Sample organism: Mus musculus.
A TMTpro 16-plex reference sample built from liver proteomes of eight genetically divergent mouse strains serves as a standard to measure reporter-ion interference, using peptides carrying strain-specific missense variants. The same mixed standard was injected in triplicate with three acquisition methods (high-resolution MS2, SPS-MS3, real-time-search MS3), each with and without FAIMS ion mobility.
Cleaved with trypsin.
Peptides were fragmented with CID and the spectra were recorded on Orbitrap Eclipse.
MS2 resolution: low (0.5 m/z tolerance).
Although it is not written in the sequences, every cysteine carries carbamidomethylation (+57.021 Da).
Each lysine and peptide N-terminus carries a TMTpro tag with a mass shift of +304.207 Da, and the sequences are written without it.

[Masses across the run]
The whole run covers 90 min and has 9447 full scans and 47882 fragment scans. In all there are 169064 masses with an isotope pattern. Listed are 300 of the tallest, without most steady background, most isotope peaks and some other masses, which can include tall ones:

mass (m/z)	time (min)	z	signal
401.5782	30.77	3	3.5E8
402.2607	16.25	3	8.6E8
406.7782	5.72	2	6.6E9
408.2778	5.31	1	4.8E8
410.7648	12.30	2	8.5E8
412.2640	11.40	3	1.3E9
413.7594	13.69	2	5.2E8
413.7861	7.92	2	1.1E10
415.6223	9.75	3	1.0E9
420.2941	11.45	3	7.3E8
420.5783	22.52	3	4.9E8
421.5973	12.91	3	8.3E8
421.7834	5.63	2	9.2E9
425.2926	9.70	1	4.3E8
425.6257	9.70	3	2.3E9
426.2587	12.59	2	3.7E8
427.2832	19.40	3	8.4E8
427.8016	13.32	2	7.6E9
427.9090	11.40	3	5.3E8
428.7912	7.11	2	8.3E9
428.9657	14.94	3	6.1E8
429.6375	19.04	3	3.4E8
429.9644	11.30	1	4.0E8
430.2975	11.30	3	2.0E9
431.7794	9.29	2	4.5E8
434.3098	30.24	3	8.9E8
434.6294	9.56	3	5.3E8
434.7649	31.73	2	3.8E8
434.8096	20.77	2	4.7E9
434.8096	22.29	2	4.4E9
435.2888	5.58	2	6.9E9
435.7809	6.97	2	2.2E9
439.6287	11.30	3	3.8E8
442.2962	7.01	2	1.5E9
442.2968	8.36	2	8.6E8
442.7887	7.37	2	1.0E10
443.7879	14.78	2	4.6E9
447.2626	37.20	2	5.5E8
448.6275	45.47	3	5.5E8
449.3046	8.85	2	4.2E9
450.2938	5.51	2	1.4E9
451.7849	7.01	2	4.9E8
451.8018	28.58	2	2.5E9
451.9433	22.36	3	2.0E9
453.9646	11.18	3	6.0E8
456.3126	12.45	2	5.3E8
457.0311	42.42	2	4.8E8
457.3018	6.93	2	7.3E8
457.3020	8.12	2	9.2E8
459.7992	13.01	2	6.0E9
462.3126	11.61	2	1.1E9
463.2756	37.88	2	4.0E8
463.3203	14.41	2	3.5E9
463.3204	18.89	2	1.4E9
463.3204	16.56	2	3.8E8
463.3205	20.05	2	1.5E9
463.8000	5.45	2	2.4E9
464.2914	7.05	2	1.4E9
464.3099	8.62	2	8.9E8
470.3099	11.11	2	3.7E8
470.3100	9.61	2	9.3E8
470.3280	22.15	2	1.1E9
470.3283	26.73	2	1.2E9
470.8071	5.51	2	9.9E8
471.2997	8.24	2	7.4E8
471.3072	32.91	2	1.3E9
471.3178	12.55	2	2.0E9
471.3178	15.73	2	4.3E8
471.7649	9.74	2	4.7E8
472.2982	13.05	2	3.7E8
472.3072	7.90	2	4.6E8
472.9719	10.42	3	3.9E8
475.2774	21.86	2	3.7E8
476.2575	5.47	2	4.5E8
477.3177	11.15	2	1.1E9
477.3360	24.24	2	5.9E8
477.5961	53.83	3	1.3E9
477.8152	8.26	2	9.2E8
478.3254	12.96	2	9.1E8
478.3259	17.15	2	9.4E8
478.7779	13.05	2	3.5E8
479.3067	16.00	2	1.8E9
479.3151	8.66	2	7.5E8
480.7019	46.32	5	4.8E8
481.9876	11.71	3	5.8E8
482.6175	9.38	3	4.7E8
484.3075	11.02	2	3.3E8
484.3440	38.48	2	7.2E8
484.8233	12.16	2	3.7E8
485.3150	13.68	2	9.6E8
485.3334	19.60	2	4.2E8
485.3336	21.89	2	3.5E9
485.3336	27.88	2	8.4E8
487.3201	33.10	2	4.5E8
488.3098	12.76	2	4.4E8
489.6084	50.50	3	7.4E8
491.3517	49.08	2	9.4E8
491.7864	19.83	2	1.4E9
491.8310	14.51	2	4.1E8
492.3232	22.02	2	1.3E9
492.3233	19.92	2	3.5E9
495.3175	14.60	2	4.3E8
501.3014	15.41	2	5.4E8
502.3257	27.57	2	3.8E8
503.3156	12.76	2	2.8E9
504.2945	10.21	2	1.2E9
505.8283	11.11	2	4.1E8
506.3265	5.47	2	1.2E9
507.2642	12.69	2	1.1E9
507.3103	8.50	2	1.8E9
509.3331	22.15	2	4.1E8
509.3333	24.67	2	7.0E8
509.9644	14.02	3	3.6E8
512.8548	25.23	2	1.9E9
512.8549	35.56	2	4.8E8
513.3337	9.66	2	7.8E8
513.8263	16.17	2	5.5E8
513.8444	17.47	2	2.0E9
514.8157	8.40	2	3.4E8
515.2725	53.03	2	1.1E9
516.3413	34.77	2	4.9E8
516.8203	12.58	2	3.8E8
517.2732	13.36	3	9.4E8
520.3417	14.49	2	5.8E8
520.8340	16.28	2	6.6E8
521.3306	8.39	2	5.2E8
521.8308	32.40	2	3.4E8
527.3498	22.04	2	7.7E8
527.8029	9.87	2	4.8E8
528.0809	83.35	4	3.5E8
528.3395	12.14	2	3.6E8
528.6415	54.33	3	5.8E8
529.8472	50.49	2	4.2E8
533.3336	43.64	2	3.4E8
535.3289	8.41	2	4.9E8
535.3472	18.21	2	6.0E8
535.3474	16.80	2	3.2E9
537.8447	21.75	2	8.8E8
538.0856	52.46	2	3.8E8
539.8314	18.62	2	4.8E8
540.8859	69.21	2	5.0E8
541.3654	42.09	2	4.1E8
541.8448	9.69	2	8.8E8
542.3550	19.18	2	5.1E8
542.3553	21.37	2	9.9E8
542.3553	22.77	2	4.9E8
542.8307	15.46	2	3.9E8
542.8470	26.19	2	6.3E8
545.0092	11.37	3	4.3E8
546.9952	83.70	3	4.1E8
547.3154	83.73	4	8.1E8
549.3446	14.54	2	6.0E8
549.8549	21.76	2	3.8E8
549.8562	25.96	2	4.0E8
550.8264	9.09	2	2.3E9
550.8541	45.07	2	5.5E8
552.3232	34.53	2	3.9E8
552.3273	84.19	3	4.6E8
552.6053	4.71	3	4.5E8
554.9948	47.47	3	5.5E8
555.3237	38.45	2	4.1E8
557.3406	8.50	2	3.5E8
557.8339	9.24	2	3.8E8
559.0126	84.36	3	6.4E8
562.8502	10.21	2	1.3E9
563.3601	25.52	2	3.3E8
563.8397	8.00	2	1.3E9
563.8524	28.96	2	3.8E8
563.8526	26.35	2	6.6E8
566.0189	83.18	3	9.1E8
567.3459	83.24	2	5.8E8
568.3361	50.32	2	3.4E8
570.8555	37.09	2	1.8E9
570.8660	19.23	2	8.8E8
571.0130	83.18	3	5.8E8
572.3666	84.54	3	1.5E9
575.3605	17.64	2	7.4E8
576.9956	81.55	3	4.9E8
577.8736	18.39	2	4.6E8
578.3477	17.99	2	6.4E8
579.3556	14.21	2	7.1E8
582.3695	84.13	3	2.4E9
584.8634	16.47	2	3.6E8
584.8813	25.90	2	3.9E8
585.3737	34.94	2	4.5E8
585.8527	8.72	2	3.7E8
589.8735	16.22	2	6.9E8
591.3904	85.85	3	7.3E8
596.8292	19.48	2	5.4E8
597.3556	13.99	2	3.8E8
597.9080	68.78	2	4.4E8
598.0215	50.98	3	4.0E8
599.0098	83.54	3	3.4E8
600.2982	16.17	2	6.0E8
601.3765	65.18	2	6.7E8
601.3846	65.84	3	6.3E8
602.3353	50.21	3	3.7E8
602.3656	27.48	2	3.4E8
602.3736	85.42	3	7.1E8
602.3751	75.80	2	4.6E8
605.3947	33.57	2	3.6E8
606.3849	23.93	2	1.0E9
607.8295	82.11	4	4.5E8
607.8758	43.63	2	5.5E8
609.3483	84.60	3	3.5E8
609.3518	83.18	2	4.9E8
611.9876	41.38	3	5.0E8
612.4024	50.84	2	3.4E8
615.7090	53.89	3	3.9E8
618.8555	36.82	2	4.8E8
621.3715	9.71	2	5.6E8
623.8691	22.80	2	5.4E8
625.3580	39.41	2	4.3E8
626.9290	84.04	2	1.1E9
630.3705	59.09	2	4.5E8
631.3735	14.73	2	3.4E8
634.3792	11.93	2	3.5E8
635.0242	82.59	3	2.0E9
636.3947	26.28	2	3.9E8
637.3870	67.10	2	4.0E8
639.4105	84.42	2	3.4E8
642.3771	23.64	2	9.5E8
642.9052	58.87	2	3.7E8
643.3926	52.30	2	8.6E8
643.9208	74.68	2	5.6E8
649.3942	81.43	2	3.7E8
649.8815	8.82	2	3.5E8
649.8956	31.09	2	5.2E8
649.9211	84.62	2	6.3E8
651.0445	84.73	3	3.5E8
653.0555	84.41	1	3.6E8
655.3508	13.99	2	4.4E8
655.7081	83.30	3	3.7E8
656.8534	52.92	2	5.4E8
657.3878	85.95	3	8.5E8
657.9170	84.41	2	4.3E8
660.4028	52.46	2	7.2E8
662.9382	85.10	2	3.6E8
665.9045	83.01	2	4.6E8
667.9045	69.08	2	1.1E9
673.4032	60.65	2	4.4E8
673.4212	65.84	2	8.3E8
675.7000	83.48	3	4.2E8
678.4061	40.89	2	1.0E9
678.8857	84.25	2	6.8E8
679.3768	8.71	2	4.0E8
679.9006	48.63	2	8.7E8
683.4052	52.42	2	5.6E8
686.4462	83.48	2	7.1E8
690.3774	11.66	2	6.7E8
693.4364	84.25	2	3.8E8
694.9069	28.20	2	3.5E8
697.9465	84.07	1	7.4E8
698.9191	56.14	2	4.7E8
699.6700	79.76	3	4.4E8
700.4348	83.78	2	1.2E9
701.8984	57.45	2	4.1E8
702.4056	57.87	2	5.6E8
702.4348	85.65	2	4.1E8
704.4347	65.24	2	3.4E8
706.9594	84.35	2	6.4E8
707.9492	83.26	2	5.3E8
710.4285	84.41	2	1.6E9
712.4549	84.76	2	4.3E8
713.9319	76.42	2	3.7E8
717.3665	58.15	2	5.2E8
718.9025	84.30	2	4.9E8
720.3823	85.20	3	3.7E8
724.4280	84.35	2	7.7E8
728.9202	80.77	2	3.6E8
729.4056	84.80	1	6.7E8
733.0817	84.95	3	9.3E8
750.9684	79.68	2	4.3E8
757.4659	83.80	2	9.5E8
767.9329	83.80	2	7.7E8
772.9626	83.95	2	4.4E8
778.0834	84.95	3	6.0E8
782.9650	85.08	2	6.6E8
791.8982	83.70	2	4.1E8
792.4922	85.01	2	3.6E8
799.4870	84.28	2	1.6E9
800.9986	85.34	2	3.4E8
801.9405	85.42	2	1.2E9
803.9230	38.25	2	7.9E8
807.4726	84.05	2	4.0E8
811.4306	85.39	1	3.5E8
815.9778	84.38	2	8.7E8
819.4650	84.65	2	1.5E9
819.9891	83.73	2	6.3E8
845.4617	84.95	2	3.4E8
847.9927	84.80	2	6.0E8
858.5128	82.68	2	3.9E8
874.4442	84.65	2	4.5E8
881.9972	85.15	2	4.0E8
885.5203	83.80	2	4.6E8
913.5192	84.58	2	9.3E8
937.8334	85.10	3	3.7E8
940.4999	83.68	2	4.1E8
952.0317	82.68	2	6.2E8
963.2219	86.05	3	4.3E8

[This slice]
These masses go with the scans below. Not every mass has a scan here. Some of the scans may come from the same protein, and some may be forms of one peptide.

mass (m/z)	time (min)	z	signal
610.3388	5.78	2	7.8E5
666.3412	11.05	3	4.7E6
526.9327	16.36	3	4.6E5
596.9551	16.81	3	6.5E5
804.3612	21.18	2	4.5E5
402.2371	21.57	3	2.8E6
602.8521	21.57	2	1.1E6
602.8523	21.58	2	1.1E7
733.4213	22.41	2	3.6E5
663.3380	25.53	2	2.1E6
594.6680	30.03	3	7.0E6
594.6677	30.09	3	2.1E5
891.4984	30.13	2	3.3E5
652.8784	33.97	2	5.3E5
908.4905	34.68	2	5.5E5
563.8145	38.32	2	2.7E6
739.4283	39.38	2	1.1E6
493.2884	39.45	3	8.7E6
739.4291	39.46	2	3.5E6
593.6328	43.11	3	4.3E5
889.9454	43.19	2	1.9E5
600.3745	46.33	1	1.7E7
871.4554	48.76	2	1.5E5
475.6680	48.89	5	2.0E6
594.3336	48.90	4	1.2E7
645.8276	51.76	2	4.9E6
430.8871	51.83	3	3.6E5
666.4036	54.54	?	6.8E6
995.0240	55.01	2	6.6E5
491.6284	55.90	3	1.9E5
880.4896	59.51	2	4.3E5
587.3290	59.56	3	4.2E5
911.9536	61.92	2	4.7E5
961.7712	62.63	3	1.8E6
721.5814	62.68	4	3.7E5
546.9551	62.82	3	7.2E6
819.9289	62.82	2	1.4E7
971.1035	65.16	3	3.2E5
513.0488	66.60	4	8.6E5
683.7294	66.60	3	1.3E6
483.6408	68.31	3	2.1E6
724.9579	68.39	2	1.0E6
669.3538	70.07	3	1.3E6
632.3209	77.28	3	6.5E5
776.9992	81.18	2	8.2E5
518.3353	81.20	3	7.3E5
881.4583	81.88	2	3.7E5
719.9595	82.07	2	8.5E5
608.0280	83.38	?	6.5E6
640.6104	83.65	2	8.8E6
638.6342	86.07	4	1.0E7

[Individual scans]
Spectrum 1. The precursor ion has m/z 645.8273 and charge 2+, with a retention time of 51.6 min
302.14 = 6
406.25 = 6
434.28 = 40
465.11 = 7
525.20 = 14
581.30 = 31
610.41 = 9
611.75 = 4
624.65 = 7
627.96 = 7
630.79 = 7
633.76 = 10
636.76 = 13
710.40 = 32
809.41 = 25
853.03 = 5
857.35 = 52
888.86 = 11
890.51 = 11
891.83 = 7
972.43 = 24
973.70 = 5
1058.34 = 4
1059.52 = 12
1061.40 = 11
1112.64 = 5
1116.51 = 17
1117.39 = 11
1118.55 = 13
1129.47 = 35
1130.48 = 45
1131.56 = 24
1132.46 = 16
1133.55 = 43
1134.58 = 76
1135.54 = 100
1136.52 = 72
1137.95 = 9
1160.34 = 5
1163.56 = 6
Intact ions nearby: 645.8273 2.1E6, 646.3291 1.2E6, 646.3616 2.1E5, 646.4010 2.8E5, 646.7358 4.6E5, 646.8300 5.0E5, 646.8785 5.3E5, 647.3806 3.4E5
Shortlist:
* EFPMYSGR (confidence 99%)
Source protein: All-trans-retinol 13,14-reductase (Retsat, Q64FW2)
Interpreted peaks:
302.14	y3-NH3
406.25	a1
434.28	b1
465.11	y4-NH3
581.30	b2
636.76	prec-H2O^2
710.40	y6
809.41	b4
857.35	y7
972.43	b5
1059.52	b6
1116.51	b7
1117.39	b7 iso1

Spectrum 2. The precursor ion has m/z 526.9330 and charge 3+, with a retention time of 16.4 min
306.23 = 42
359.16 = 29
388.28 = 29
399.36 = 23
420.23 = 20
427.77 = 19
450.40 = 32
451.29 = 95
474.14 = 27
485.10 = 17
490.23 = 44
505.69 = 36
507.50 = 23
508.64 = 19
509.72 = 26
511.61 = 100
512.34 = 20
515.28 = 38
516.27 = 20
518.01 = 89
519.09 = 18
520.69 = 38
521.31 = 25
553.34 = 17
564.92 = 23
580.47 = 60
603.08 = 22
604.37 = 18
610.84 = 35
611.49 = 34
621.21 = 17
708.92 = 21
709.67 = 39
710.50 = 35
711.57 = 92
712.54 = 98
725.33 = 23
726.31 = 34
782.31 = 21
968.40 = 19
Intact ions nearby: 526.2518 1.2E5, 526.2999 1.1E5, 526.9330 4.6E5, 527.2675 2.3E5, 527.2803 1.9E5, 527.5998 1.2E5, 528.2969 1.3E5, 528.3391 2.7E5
Shortlist:
* GAT[+27.9949]YGADHDLAR (confidence 85%)
Source protein: All-trans-retinol 13,14-reductase (Retsat, Q64FW2)
Interpreted peaks:
306.23	y5^2
359.16	y3
399.36	y7^2
427.77	y8^2
474.14	y4
485.10	b7^2
509.72	y9^2
553.34	b8^2
564.92	y10-H2O^2
610.84	b9^2
725.33	b4
726.31	y6
782.31	b5
968.40	b7

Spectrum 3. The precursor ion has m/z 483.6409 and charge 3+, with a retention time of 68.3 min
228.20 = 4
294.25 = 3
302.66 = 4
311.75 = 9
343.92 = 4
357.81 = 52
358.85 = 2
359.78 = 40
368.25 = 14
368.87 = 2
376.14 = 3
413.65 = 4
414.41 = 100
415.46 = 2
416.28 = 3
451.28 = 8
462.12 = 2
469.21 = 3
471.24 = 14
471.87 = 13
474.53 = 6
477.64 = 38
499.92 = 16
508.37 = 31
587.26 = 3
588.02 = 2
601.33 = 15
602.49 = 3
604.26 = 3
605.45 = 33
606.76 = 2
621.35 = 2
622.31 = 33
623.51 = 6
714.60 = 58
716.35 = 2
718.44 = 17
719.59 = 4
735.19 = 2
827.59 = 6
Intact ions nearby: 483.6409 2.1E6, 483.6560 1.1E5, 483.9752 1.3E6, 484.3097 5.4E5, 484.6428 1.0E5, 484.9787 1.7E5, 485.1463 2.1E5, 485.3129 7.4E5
Shortlist:
* APAGILNGK (confidence 99%)
Source protein: C-1-tetrahydrofolate synthase, cytoplasmic (Mthfd1, Q922D8)
Interpreted peaks:
311.75	y3^2
357.81	b5^2
368.25	y4^2
376.14	b1
414.41	b6^2
451.28	y1
471.24	b7^2
477.64	prec-H2O^3
499.92	b8^2
508.37	y2
601.33	b4
602.49	b4 iso1
622.31	y3
714.60	b5
718.44	y4-NH3
719.59	y4-NH3 iso1
827.59	b6

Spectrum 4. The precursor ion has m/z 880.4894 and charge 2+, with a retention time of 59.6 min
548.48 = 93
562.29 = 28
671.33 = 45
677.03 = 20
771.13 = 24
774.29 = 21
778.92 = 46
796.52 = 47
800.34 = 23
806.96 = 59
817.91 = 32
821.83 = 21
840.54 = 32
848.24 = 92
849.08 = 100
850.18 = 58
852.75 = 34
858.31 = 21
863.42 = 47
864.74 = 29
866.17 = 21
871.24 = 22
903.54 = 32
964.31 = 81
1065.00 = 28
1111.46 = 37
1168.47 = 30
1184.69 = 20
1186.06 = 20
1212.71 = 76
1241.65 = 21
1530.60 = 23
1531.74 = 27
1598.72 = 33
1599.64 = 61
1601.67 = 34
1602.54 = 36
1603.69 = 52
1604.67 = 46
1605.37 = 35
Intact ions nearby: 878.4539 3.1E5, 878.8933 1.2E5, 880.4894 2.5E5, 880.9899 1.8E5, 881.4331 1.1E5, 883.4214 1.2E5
Shortlist:
* QETVSDFTPK (confidence 98%)
Source protein: Pre-mRNA-processing factor 40 homolog A (Prpf40a, Q9R1C7)
Interpreted peaks:
548.48	y2
562.29	b2
796.52	y4
871.24	prec-H2O^2
964.31	b6
1111.46	b7
1212.71	b8

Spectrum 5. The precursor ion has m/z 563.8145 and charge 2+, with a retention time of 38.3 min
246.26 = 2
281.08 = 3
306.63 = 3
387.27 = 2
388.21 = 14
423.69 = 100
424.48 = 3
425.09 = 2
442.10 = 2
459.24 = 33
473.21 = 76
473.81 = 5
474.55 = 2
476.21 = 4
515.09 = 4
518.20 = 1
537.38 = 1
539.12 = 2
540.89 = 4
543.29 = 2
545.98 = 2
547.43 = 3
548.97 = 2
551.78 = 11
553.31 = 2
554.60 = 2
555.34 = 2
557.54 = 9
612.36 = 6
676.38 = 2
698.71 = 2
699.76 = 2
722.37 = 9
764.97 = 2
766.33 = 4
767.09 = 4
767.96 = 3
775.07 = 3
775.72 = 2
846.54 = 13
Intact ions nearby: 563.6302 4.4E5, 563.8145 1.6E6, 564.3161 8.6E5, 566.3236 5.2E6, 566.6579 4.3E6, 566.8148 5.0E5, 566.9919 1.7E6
Shortlist:
* HVAYAVY (confidence 98%)
Source protein: Murinoglobulin-1 (Mug1, P28665) (or a close relative)
Interpreted peaks:
281.08	y2
388.21	b4^2
423.69	b5^2
473.21	b6^2
515.09	y4
612.36	b3
846.54	b5

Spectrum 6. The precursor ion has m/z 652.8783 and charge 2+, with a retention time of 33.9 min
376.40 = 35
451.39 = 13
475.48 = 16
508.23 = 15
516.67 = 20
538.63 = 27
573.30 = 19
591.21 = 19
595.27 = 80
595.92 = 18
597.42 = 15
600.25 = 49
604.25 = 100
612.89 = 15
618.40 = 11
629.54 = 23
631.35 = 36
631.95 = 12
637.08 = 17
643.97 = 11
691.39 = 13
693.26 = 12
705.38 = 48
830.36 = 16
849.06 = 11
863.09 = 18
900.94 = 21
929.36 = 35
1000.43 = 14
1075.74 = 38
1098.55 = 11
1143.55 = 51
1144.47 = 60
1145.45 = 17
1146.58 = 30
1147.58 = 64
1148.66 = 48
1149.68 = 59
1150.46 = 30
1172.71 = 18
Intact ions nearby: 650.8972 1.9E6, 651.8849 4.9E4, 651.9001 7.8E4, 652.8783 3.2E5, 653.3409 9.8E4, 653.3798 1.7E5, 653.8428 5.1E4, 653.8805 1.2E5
Shortlist:
* AVTEGTLGRP (confidence 99%)
Source protein: Carbohydrate-responsive element-binding protein (Mlxipl, Q99MZ3)
Interpreted peaks:
376.40	b1
475.48	b2
595.27	b9^2
600.25	y6
643.97	prec-H2O^2
705.38	b4
830.36	y8
929.36	y9
1172.71	b9-NH3

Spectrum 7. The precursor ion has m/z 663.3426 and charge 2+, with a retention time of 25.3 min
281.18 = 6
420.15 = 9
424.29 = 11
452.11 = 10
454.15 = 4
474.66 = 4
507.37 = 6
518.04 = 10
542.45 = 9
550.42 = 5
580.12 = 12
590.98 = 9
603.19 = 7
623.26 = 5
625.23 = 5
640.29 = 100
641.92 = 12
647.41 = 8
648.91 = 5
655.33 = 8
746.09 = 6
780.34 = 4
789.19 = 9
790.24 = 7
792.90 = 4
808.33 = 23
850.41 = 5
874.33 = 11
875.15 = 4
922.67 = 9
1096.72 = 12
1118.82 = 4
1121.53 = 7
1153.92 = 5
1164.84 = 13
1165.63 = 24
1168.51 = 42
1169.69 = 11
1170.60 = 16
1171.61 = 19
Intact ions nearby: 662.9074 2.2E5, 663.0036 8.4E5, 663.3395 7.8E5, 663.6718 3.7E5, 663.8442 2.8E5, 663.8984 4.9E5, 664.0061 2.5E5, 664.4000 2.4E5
Shortlist:
* FQVENS[+27.9949]NR (confidence 85%)
Source protein: Murinoglobulin-1 (Mug1, P28665)
Interpreted peaks:
424.29	a1
452.11	b1
518.04	y4
580.12	b2
647.41	y5
746.09	y6
780.34	a4
808.33	b4
874.33	y7
875.15	y7 iso1

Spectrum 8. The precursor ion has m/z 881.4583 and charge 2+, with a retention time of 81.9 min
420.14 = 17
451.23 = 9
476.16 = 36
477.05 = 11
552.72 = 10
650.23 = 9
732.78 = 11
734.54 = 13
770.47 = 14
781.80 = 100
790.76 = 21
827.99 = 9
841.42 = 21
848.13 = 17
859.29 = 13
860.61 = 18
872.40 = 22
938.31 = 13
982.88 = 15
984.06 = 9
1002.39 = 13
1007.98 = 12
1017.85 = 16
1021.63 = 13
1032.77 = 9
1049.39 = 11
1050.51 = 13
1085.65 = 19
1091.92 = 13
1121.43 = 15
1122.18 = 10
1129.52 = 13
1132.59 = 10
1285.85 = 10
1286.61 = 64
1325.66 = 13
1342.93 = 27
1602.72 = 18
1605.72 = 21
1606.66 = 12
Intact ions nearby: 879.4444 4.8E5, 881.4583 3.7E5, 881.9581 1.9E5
Shortlist:
* DQEGPVGLADFGPR (confidence 90%)
Source protein: Carbohydrate-responsive element-binding protein (Mlxipl, Q99MZ3)
Interpreted peaks:
420.14	b1
476.16	y4
477.05	y4 iso1
734.54	b4
872.40	prec-H2O^2
1085.65	y11
1286.61	b10
1325.66	y13-NH3
1342.93	y13

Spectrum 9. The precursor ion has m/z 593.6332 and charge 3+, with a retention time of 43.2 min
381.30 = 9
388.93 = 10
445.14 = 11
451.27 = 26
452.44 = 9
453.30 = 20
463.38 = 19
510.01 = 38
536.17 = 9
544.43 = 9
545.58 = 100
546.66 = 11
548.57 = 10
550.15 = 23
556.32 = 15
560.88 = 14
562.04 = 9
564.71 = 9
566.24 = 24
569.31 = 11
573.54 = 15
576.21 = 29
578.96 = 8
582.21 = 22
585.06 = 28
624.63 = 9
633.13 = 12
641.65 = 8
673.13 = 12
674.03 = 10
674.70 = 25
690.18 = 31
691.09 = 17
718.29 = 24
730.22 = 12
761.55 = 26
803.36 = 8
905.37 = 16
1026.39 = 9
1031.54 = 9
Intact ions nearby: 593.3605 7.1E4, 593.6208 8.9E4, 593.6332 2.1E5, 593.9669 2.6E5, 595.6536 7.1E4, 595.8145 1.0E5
Shortlist:
* DLQDELAGNSEQR (confidence 90%)
Source protein: Structural maintenance of chromosomes protein 3 (Smc3, Q9CW03)
Interpreted peaks:
381.30	y7^2
510.01	b6^2
545.58	b7^2
633.13	y5
690.18	y6
691.09	y6 iso1
905.37	b5

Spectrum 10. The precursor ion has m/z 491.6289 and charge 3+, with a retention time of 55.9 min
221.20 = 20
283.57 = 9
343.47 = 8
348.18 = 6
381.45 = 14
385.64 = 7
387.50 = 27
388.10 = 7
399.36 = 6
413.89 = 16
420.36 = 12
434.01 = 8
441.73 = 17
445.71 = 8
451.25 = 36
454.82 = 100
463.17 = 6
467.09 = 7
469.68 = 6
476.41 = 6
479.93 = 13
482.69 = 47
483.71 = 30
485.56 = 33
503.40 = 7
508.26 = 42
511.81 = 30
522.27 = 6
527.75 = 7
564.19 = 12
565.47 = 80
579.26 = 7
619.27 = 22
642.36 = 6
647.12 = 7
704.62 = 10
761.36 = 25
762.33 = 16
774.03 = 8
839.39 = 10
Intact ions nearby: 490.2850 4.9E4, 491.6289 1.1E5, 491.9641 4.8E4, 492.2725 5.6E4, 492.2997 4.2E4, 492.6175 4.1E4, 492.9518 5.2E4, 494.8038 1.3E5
Shortlist:
* VVGSGGFGGK (confidence 99%)
Source protein: Peroxisomal multifunctional enzyme type 2 (Hsd17b4, P51660)
Interpreted peaks:
381.45	b6^2
385.64	y5^2
413.89	y6^2
445.71	b7-H2O^2
451.25	y1
454.82	b7^2
508.26	y2
511.81	b9^2
565.47	y3
761.36	b6

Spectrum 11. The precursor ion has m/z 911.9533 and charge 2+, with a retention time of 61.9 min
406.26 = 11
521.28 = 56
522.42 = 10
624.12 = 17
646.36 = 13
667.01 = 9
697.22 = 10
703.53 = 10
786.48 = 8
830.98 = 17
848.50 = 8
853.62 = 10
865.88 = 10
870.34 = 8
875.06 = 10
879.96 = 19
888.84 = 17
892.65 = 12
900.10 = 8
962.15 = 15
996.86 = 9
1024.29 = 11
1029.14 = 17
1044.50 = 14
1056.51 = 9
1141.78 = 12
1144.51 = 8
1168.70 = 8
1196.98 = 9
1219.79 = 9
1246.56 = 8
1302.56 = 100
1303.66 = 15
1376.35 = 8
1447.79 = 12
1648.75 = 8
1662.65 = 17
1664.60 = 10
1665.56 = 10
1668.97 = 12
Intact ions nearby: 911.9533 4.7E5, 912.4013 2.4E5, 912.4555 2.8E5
Shortlist:
* TDPTT[+27.9949]LTDDEINR (confidence 20%)
* TDPT[+27.9949]TLTDDEINR (confidence 20%)
Same sequence; the site is what is uncertain.
Source protein: C-1-tetrahydrofolate synthase, cytoplasmic (Mthfd1, Q922D8), if the peptide is right
Interpreted peaks for the leading candidate:
406.26	b1
521.28	b2
522.42	b2 iso1
646.36	y5
848.50	b5
1044.50	b7-H2O
1302.56	y11
1303.66	y11 iso1
1648.75	b12

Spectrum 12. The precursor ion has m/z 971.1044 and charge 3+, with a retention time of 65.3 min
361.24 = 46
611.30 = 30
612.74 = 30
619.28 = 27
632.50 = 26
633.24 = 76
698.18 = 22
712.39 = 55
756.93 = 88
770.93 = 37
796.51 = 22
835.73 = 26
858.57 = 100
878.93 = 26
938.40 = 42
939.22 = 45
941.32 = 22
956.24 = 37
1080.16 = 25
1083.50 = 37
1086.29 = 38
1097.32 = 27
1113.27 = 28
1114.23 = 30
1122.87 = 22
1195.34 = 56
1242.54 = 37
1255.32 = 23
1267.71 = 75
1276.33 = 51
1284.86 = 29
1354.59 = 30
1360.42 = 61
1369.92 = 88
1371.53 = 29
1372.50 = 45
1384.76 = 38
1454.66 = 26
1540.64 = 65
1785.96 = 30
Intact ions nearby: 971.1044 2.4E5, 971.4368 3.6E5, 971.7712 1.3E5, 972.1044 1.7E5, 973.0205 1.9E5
Shortlist:
* YGSGSGQQSVT[+27.9949]GVEESDDANSYWR (confidence 15%)
* YGSGSGQQS[+27.9949]VTGVEESDDANSYWR (confidence 10%)
* YGSGS[+27.9949]GQQSVTGVEESDDANSYWR (confidence 5%)
* YGS[+27.9949]GSGQQSVTGVEESDDANSYWR (confidence 5%)
Same sequence; the site is what is uncertain.
Source protein: Stromal cell-derived factor 2-like protein 1 (Sdf2l1, Q9ESP1), if the peptide is right
Interpreted peaks for the leading candidate:
361.24	y2
611.30	y4
712.39	b12-H2O^2
770.93	b13^2
796.51	y6
835.73	b14^2
1242.54	y10
1276.33	b22^2
1354.59	y11-NH3
1360.42	b23-H2O^2
1371.53	y11
1384.76	b11

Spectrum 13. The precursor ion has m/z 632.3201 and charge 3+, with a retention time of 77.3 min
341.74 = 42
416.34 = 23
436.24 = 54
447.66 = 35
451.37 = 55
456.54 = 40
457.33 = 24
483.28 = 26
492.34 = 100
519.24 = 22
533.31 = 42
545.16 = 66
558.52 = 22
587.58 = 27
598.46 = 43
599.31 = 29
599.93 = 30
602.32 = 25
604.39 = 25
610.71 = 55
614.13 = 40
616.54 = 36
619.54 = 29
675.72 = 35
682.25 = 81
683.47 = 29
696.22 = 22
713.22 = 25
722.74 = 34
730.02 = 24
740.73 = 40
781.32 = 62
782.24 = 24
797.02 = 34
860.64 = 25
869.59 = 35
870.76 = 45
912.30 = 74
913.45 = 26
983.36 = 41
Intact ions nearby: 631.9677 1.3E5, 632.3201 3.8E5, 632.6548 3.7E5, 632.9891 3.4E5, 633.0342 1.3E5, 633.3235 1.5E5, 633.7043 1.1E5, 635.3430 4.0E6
Shortlist:
* MPYTDAMVHEIQR (confidence 99%)
Source protein: Cytochrome P450 2C55 (Cyp2c55, Q9D816)
Interpreted peaks:
341.74	y5^2
436.24	b1
456.54	y7^2
483.28	b6-H2O^2 or y8-H2O^2
492.34	y8^2 or b6^2
533.31	b2
545.16	y4
675.72	b9^2
682.25	y5
696.22	b3
740.73	b10^2
781.32	y6
782.24	y6 iso1
797.02	b11^2
860.64	b12^2
912.30	y7 or b5
983.36	y8 or b6

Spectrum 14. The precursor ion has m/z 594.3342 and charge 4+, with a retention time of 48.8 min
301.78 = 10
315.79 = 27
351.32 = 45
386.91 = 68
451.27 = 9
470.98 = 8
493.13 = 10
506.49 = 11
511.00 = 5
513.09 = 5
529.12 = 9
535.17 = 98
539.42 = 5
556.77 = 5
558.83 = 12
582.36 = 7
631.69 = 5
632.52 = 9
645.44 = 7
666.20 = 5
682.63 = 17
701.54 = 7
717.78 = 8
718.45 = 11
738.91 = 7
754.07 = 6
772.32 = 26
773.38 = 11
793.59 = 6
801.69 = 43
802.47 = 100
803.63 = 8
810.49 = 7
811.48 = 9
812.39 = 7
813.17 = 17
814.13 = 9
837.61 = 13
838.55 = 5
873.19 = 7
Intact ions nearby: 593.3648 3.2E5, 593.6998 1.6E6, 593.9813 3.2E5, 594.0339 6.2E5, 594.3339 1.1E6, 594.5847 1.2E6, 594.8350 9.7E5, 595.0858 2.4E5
Shortlist:
* TSHAAPAATSGFVGAVGHK (confidence 99%)
Source protein: Peroxisomal multifunctional enzyme type 2 (Hsd17b4, P51660)
Interpreted peaks:
315.79	b3^2
351.32	b4^2
386.91	b5^2
451.27	y1
470.98	b7^2
493.13	b2
506.49	b8^2
535.17	y14^3
556.77	b9^2
558.83	y15^3
631.69	y10^2
645.44	y3
682.63	y11^2
717.78	y12^2
772.32	b5
773.38	b5 iso1
801.69	y14^2
837.61	y15^2
873.19	y16^2

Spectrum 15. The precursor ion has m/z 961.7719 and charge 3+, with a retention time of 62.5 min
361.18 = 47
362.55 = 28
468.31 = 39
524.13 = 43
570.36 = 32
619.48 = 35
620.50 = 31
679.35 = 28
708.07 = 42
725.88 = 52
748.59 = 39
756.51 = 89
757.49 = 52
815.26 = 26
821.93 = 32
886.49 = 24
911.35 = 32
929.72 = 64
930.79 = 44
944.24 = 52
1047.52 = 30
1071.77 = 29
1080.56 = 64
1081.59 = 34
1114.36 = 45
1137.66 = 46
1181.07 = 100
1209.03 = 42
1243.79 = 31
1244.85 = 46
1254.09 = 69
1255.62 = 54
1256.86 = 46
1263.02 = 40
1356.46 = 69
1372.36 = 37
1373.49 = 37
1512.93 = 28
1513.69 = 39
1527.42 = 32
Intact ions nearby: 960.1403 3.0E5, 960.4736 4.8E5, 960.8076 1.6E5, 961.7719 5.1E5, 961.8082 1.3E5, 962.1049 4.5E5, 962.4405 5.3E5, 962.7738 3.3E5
Shortlist:
* YGSGSGQQSVTGVEESDDANSYWR (confidence 90%)
Source protein: Stromal cell-derived factor 2-like protein 1 (Sdf2l1, Q9ESP1)
Interpreted peaks:
361.18	y2
468.31	b1
524.13	y3
756.51	b5
757.49	b5 iso1
815.26	y14^2
911.35	y7
929.72	b16^2
1255.62	b10
1512.93	b13
1527.42	y13

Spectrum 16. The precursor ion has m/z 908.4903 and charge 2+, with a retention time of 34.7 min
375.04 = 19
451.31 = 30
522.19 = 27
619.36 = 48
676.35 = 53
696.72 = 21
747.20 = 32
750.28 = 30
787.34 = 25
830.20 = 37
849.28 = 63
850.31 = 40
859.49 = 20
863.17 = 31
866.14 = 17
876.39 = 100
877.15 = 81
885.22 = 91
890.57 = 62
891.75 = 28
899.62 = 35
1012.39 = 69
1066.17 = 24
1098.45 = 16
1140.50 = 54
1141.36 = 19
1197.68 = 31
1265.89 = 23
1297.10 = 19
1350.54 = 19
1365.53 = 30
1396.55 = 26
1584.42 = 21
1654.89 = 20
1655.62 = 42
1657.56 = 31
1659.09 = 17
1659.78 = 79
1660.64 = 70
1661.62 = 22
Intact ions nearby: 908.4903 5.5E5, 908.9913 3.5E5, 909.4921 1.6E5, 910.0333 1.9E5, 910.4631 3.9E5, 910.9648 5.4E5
Shortlist:
* S[+27.9949]GSGEVYQGPAK (confidence 60%)
* SGS[+27.9949]GEVYQGPAK (confidence 25%)
Same sequence; the site is what is uncertain.
Source protein: Peroxisomal multifunctional enzyme type 2 (Hsd17b4, P51660)
Interpreted peaks for the leading candidate:
451.31	y1
522.19	y2
619.36	y3
676.35	y4
750.28	b5
787.34	y5-NH3
849.28	b6
850.31	b6 iso1
899.62	prec-H2O^2
1012.39	b7
1140.50	b8
1141.36	b8 iso1
1197.68	b9
1365.53	b11
1396.55	y11

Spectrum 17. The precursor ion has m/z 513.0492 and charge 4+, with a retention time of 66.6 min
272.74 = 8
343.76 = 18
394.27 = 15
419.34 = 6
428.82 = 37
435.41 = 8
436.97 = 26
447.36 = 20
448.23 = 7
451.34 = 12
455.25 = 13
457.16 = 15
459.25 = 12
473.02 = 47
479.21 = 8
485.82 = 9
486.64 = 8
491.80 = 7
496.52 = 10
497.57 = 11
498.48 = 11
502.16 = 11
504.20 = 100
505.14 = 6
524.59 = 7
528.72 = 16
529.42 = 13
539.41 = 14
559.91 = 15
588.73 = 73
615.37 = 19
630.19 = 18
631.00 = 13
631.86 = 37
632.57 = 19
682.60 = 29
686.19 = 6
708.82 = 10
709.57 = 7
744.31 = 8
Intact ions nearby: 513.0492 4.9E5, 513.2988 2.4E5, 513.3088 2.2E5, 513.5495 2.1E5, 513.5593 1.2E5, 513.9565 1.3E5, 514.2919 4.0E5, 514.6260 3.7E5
Relative to scan 14, the neutral mass is about 325.14 Da lighter. Recurring here: scan 14's y1, y10^2 and y11^2. Shifted by that mass: scan 14's b5 to 447.36 (b2 here).
Shortlist:
* AAPAATSGFVGAVGHK (confidence 99%)
Source protein: Peroxisomal multifunctional enzyme type 2 (Hsd17b4, P51660)
Interpreted peaks:
419.34	a2
436.97	y6^2
447.36	b2
448.23	b2 iso1
451.34	y1
479.21	y12^3
559.91	y8^2
588.73	y9^2
615.37	b4
631.86	y10^2
682.60	y11^2

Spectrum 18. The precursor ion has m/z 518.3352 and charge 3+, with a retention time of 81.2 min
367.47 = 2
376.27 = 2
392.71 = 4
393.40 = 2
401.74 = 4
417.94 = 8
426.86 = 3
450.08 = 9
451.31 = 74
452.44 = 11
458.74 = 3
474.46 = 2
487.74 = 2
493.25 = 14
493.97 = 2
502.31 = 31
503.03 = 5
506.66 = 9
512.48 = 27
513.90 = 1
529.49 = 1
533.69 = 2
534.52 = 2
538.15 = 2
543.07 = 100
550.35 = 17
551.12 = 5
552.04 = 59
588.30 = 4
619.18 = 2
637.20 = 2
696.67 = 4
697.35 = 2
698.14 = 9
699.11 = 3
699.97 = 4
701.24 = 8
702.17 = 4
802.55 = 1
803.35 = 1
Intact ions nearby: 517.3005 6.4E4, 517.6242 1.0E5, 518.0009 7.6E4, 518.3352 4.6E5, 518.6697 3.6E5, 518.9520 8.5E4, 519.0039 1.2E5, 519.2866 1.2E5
Shortlist:
* ALVITNSVK (confidence 99%)
Source protein: ATP-binding cassette sub-family C member 3 (Abcc3, B2RX12)
Interpreted peaks:
392.71	b5-H2O^2
401.74	b5^2
417.94	y5-H2O^2
426.86	y5^2
451.31	y1
452.44	y1 iso1
458.74	b6^2
493.25	b7-H2O^2
502.31	b7^2
512.48	prec-H2O^3
543.07	b8-H2O^2
550.35	y2
552.04	b8^2
588.30	b3
701.24	b4
702.17	b4 iso1

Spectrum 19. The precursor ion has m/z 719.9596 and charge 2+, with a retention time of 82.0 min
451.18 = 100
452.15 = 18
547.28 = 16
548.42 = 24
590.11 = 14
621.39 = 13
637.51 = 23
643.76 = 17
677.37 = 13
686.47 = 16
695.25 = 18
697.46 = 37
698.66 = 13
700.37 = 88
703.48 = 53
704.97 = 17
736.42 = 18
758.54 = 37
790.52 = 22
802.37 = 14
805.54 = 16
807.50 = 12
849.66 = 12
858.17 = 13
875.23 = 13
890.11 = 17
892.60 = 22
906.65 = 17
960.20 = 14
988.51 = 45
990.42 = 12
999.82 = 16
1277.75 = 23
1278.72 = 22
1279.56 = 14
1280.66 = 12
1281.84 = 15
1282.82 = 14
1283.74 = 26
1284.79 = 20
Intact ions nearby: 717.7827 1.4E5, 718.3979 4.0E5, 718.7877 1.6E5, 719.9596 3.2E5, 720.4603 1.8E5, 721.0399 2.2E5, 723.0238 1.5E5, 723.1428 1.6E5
Shortlist:
* LEGVVSVK (confidence 90%)
Source protein: ATP-binding cassette sub-family C member 3 (Abcc3, B2RX12)
Interpreted peaks:
451.18	y1
452.15	y1 iso1
547.28	b2
637.51	y3
703.48	b4
736.42	y4
802.37	b5
892.60	y6
988.51	b7

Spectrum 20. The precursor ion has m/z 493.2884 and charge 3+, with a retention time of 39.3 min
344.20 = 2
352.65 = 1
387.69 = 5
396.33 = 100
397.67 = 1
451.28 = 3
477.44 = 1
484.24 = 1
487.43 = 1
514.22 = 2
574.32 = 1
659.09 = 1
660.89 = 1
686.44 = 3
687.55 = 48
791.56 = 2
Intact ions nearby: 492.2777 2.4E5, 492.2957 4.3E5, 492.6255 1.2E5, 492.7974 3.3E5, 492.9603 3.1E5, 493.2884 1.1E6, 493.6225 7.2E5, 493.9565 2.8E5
Shortlist:
* GDPIPNEK (confidence 98%)
Source protein: Murinoglobulin-1 (Mug1, P28665)
Interpreted peaks:
396.33	y4^2
451.28	y1
687.55	b4
791.56	y4

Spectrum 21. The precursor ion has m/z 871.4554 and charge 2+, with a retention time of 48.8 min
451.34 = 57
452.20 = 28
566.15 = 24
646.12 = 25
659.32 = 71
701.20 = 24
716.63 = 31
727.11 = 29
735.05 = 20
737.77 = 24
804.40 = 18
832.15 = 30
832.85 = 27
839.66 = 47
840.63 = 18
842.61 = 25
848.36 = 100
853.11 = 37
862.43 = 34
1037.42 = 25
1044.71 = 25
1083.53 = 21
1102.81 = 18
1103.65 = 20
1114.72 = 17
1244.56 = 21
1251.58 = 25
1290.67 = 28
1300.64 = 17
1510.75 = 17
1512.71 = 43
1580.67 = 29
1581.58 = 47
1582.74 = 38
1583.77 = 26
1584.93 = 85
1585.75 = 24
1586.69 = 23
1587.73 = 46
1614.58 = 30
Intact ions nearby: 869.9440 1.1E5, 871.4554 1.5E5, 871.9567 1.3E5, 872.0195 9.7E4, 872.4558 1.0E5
Shortlist:
* FSTSQS[+27.9949]LPASQTR (confidence 20%)
* FSTS[+27.9949]QSLPASQTR (confidence 15%)
Same sequence; the site is what is uncertain.
Source protein: Murinoglobulin-1 (Mug1, P28665), if the peptide is right
Interpreted peaks for the leading candidate:
452.20	b1
659.32	y6
862.43	prec-H2O^2
1083.53	b7
1251.58	b9
1290.67	y12

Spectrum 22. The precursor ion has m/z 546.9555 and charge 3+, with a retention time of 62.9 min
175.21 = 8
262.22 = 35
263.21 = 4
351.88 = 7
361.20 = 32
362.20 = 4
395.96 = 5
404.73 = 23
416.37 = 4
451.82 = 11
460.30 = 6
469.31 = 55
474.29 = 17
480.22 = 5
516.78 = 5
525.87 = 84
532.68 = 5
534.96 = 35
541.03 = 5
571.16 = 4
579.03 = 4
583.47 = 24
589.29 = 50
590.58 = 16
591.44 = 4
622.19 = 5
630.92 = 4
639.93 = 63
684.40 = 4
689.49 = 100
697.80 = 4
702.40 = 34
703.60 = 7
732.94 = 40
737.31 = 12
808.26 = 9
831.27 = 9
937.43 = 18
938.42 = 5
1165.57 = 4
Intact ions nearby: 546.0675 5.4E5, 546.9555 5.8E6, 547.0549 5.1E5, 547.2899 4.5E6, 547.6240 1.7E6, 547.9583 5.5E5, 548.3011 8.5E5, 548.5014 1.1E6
Shortlist:
* TDTDAELDLVSR (confidence 99%)
Source protein: C-1-tetrahydrofolate synthase, cytoplasmic (Mthfd1, Q922D8)
Interpreted peaks:
175.21	y1
262.22	y2
351.88	y6^2
361.20	y3
362.20	y3 iso1
404.73	b5^2
416.37	y7^2
451.82	y8^2
460.30	b6-H2O^2
469.31	b6^2
474.29	y4
516.78	b7-H2O^2
525.87	b7^2
541.03	prec-H2O^3
583.47	b8^2
589.29	y5
622.19	b3
630.92	b9-H2O^2
639.93	b9^2
684.40	y6-H2O
689.49	b10^2
702.40	y6
732.94	b11^2
737.31	b4
808.26	b5
831.27	y7
937.43	b6
938.42	b6 iso1
1165.57	b8

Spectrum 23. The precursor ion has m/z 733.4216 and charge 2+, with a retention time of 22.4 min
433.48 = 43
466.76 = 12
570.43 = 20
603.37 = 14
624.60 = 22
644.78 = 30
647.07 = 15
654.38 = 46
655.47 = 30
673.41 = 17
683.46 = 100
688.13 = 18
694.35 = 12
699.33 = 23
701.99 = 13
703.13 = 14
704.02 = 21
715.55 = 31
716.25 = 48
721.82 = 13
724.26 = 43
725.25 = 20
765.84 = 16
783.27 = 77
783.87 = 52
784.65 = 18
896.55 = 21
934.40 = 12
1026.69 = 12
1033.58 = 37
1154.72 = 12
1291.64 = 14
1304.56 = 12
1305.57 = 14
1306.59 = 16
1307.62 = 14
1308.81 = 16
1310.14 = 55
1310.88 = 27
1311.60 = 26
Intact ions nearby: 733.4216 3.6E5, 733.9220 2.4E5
Shortlist:
* QHLPVFQHR (confidence 99%)
Source protein: Deaminated glutathione amidase (Nit1, Q8VDK1)
Interpreted peaks:
433.48	b1
570.43	b2
683.46	b3
724.26	prec-H2O^2
783.27	y6
896.55	y7
1026.69	b6
1033.58	y8
1154.72	b7
1291.64	b8

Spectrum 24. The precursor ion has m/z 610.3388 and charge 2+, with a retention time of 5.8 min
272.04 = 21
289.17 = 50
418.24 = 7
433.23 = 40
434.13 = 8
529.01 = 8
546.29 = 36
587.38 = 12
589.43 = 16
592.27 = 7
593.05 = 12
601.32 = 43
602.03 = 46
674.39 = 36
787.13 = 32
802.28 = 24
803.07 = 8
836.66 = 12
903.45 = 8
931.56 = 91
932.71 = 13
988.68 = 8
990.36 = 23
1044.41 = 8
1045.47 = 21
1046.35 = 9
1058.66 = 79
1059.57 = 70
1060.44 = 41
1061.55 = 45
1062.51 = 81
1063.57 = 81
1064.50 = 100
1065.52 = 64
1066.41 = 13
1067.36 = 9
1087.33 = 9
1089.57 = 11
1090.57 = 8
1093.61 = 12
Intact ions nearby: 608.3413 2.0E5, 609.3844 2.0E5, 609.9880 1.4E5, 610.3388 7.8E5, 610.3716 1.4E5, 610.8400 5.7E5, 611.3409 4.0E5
Shortlist:
* QLQQENR (confidence 98%)
Source protein: Structural maintenance of chromosomes protein 3 (Smc3, Q9CW03)
Interpreted peaks:
272.04	y2-NH3
289.17	y2
418.24	y3
433.23	b1
434.13	b1 iso1
546.29	y4 or b2
601.32	prec-H2O^2
674.39	b3 or y5
787.13	y6
802.28	b4
903.45	a5
931.56	b5
932.71	b5 iso1
1045.47	b6
1046.35	b6 iso1

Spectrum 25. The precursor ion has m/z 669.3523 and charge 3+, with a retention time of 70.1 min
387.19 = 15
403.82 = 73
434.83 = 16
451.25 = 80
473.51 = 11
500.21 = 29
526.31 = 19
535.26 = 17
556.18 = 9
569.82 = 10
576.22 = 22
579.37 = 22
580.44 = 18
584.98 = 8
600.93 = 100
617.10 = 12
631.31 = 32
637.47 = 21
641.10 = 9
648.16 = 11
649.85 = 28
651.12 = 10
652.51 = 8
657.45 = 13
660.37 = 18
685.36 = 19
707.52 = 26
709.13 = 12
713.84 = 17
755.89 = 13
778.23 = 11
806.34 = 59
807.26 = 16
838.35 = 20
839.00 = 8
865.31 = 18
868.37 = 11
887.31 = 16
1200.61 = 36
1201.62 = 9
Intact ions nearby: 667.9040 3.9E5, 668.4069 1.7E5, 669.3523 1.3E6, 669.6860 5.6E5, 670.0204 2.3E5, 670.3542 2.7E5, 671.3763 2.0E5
Shortlist:
* EYSALSNMPEEK (confidence 99%)
Source protein: Glutamyl aminopeptidase (Enpep, P16406)
Interpreted peaks:
403.82	y4^2
451.25	y1
526.31	y6^2 or b7-H2O^2
535.26	b7^2
569.82	y7^2
579.37	b2-H2O
600.93	b8^2
713.84	b10^2
806.34	y4
807.26	y4 iso1
868.37	b5
1200.61	b8
1201.62	b8 iso1

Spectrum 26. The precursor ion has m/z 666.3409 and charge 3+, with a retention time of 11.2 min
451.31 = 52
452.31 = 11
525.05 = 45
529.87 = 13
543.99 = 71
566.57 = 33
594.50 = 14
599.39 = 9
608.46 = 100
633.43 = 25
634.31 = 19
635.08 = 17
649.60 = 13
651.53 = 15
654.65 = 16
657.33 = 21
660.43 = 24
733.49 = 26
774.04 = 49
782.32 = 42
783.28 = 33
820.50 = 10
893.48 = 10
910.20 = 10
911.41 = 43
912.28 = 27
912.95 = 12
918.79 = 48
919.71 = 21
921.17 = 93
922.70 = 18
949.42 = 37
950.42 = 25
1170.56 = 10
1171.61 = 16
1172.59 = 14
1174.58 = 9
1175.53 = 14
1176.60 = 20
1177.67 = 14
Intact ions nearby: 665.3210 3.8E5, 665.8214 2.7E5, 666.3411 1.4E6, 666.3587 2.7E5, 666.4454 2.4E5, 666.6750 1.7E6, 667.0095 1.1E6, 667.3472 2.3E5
Shortlist:
* TNNVSEHEDTDK (confidence 99%)
Source protein: Coatomer subunit beta (Copb1, Q9JIF7)
Interpreted peaks:
451.31	y1
452.31	y1 iso1
525.05	y6^2
543.99	b7^2
599.39	b8-H2O^2
608.46	b8^2
660.43	prec-H2O^3
733.49	b4
774.04	b11^2
782.32	y4
820.50	b5
893.48	y5-H2O
911.41	y5
912.28	y5 iso1
949.42	b6
950.42	b6 iso1

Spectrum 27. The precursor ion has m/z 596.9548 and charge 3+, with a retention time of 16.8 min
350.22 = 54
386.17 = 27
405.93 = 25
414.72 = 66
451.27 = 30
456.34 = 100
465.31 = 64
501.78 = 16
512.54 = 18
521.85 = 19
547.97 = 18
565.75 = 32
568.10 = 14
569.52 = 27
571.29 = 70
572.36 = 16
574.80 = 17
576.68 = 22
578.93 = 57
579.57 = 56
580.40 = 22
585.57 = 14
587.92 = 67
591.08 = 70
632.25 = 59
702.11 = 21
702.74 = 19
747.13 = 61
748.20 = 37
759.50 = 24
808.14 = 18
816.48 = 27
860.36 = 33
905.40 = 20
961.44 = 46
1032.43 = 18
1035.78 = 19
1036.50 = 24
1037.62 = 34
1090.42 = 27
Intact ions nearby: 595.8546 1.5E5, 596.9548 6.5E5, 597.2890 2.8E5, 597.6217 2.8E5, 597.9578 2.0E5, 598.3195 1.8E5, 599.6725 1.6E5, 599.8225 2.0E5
Shortlist:
* EHQETLDMDNPR (confidence 99%)
Source protein: Cytochrome P450 2C55 (Cyp2c55, Q9D816)
Interpreted peaks:
350.22	b3^2
386.17	y3
414.72	b4^2
465.31	b5^2
521.85	b6^2
571.29	b2
572.36	b2 iso1
579.57	b7^2
591.08	prec-H2O^3
632.25	y5
702.11	b9^2
759.50	b10^2
808.14	b11^2
860.36	y7
961.44	y8
1090.42	y9

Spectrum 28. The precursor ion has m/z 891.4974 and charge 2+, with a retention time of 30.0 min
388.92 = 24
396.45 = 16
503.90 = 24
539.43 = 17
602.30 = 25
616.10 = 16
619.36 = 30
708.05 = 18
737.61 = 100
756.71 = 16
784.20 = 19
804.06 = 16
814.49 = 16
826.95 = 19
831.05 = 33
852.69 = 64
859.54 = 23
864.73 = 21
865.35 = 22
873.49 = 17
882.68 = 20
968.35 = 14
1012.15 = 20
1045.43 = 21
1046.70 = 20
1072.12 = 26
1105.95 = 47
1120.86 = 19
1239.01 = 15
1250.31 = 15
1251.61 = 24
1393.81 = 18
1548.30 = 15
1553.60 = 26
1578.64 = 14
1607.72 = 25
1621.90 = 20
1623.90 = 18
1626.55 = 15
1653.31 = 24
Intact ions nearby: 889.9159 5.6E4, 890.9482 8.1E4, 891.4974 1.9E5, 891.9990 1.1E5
Shortlist:
* KPITDDDVDR (confidence 98%)
Source protein: Coatomer subunit beta (Copb1, Q9JIF7)
Interpreted peaks:
388.92	y3
619.36	y5
737.61	b1
882.68	prec-H2O^2
1045.43	y9
1393.81	b7
1607.72	b9

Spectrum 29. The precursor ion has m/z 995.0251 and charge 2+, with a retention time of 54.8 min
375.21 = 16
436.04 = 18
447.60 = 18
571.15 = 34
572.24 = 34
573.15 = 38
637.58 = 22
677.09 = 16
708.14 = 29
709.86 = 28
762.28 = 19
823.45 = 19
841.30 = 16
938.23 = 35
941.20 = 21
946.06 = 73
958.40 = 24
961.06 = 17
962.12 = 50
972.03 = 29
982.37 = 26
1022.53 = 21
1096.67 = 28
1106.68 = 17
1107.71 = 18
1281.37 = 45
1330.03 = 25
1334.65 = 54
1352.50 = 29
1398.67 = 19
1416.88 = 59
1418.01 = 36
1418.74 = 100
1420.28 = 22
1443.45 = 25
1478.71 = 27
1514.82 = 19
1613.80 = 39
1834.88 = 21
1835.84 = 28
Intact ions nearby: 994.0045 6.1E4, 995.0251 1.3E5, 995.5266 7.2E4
Shortlist:
* AVANYDS[+27.9949]VEAGEK (confidence 80%)
Source protein: Peroxisomal multifunctional enzyme type 2 (Hsd17b4, P51660), if the peptide is right
Interpreted peaks:
708.14	y4
823.45	b5
938.23	b6
1281.37	b9
1352.50	b10
1443.45	y10
1514.82	y11
1613.80	y12

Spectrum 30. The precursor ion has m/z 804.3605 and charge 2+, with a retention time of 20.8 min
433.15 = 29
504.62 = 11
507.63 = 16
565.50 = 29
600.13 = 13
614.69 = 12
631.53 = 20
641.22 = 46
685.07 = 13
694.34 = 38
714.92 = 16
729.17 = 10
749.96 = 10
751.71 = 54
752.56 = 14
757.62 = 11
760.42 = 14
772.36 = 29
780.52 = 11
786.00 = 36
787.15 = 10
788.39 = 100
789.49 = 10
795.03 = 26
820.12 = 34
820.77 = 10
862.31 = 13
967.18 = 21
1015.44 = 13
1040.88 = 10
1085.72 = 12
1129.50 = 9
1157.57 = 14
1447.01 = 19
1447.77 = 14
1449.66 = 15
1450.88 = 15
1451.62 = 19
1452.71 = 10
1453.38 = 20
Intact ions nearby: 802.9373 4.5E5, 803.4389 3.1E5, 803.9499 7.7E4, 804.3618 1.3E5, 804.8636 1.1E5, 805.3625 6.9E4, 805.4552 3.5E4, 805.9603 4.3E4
Shortlist:
* QAHFPEDEEDS (confidence 99%)
Source protein: NAD kinase (Nadk, P58058)
Interpreted peaks:
433.15	b1
507.63	b6^2
641.22	b3
694.34	b9^2
751.71	b10^2
788.39	b4
789.49	b4 iso1
820.12	y7
967.18	y8
1129.50	b7

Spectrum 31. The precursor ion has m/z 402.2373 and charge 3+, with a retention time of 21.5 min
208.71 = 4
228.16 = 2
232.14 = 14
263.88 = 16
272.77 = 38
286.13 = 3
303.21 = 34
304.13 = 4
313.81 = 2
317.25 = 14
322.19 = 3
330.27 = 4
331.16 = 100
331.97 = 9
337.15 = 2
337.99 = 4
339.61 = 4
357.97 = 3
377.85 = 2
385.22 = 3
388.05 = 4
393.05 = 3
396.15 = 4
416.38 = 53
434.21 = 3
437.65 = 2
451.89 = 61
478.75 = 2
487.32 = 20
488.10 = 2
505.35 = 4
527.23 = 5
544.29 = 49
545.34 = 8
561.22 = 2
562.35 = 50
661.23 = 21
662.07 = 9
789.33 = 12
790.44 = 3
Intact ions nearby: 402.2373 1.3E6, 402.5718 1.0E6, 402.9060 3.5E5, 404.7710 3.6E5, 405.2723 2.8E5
Shortlist:
* EAGVQIAGR (confidence 99%)
Source protein: C-1-tetrahydrofolate synthase, cytoplasmic (Mthfd1, Q922D8)
Interpreted peaks:
208.71	y4^2
232.14	y2
272.77	y5^2
286.13	y3-NH3
303.21	y3
331.16	b4^2
416.38	y4
434.21	b1
451.89	b6^2
487.32	b2-H2O or b7^2
505.35	b2
544.29	y5
545.34	y5 iso1
562.35	b3
789.33	b5
790.44	b5 iso1

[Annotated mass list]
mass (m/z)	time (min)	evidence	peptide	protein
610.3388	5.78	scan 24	QLQQENR	Smc3
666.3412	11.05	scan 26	TNNVSEHEDTDK	Copb1
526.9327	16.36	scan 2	GAT[+27.9949]YGADHDLAR	Retsat
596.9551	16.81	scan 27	EHQETLDMDNPR	Cyp2c55
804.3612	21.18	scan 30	QAHFPEDEEDS	Nadk
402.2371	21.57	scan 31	EAGVQIAGR	Mthfd1
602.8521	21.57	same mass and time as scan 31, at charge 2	EAGVQIAGR	Mthfd1
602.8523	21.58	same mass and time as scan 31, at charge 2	EAGVQIAGR	Mthfd1
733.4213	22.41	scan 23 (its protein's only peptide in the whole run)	QHLPVFQHR	Nit1 (rests on one peptide)
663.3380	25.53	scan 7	FQVENS[+27.9949]NR	Mug1
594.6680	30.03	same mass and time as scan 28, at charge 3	KPITDDDVDR	Copb1
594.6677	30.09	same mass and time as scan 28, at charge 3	KPITDDDVDR	Copb1
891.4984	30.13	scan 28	KPITDDDVDR	Copb1
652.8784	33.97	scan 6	AVTEGTLGRP	Mlxipl
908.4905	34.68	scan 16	S[+27.9949]GSGEVYQGPAK (site uncertain)	Hsd17b4
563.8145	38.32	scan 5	HVAYAVY	Mug1 (or a close relative)
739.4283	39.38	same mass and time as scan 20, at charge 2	GDPIPNEK	Mug1
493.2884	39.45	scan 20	GDPIPNEK	Mug1
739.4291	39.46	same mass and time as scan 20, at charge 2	GDPIPNEK	Mug1
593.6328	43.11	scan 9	DLQDELAGNSEQR	Smc3
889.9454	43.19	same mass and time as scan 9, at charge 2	DLQDELAGNSEQR	Smc3
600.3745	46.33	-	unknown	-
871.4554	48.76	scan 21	FSTSQS[+27.9949]LPASQTR (only a guess)	Mug1, if the peptide is right
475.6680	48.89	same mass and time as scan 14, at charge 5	TSHAAPAATSGFVGAVGHK	Hsd17b4
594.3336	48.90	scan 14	TSHAAPAATSGFVGAVGHK	Hsd17b4
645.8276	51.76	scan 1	EFPMYSGR	Retsat
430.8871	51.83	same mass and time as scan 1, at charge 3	EFPMYSGR	Retsat
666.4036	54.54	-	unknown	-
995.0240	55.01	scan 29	AVANYDS[+27.9949]VEAGEK (uncertain)	Hsd17b4, if the peptide is right
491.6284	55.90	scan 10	VVGSGGFGGK	Hsd17b4
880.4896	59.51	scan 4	QETVSDFTPK	Prpf40a
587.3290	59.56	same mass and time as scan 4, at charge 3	QETVSDFTPK	Prpf40a
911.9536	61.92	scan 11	TDPTT[+27.9949]LTDDEINR (only a guess)	Mthfd1, if the peptide is right
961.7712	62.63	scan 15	YGSGSGQQSVTGVEESDDANSYWR	Sdf2l1
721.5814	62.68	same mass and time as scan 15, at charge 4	YGSGSGQQSVTGVEESDDANSYWR	Sdf2l1
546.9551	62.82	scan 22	TDTDAELDLVSR	Mthfd1
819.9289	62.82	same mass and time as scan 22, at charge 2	TDTDAELDLVSR	Mthfd1
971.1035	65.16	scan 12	YGSGSGQQSVT[+27.9949]GVEESDDANSYWR (only a guess)	Sdf2l1, if the peptide is right
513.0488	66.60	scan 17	AAPAATSGFVGAVGHK	Hsd17b4
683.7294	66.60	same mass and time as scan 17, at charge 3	AAPAATSGFVGAVGHK	Hsd17b4
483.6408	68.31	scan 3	APAGILNGK	Mthfd1
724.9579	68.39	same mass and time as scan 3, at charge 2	APAGILNGK	Mthfd1
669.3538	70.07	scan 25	EYSALSNMPEEK	Enpep
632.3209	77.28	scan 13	MPYTDAMVHEIQR	Cyp2c55
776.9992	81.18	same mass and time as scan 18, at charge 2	ALVITNSVK	Abcc3
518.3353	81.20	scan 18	ALVITNSVK	Abcc3
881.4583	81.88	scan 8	DQEGPVGLADFGPR	Mlxipl
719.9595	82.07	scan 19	LEGVVSVK	Abcc3
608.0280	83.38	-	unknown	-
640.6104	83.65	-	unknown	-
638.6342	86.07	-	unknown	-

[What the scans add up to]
- Scans 1 and 2: 2 peptides of All-trans-retinol 13,14-reductase (Retsat, Q64FW2). These scans cover residues 165-172 and 531-542 of its 609 residues.
- Scans 3, 22 and 31: 3 peptides of C-1-tetrahydrofolate synthase, cytoplasmic (Mthfd1, Q922D8). These scans cover residues 2-10, 158-166 and 761-772 of its 935 residues. Scan 11 may belong here too.
- Scans 5, 7 and 20: 3 peptides of Murinoglobulin-1 (Mug1, P28665). These scans cover residues 366-373, 436-442 and 1292-1299 of its 1476 residues. 1 of the peptides could also come from a close relative. Scan 21 may belong here too.
- Scans 6 and 8: 2 peptides of Carbohydrate-responsive element-binding protein (Mlxipl, Q99MZ3). These scans cover residues 67-80 and 854-863 of its 864 residues.
- Scans 9 and 24: 2 peptides of Structural maintenance of chromosomes protein 3 (Smc3, Q9CW03). These scans cover residues 311-323 and 806-812 of its 1217 residues.
- Scans 10, 14, 16 and 17: 4 peptides of Peroxisomal multifunctional enzyme type 2 (Hsd17b4, P51660). These scans cover residues 312-330, 462-471 and 669-680 of its 735 residues. Scan 29 may belong here too.
- Scans 13 and 27: 2 peptides of Cytochrome P450 2C55 (Cyp2c55, Q9D816). These scans cover residues 250-261 and 345-357 of its 490 residues.
- Scans 18 and 19: 2 peptides of ATP-binding cassette sub-family C member 3 (Abcc3, B2RX12). These scans cover residues 392-400 and 680-687 of its 1523 residues.
- Scans 26 and 28: 2 peptides of Coatomer subunit beta (Copb1, Q9JIF7). These scans cover residues 367-378 and 603-612 of its 953 residues.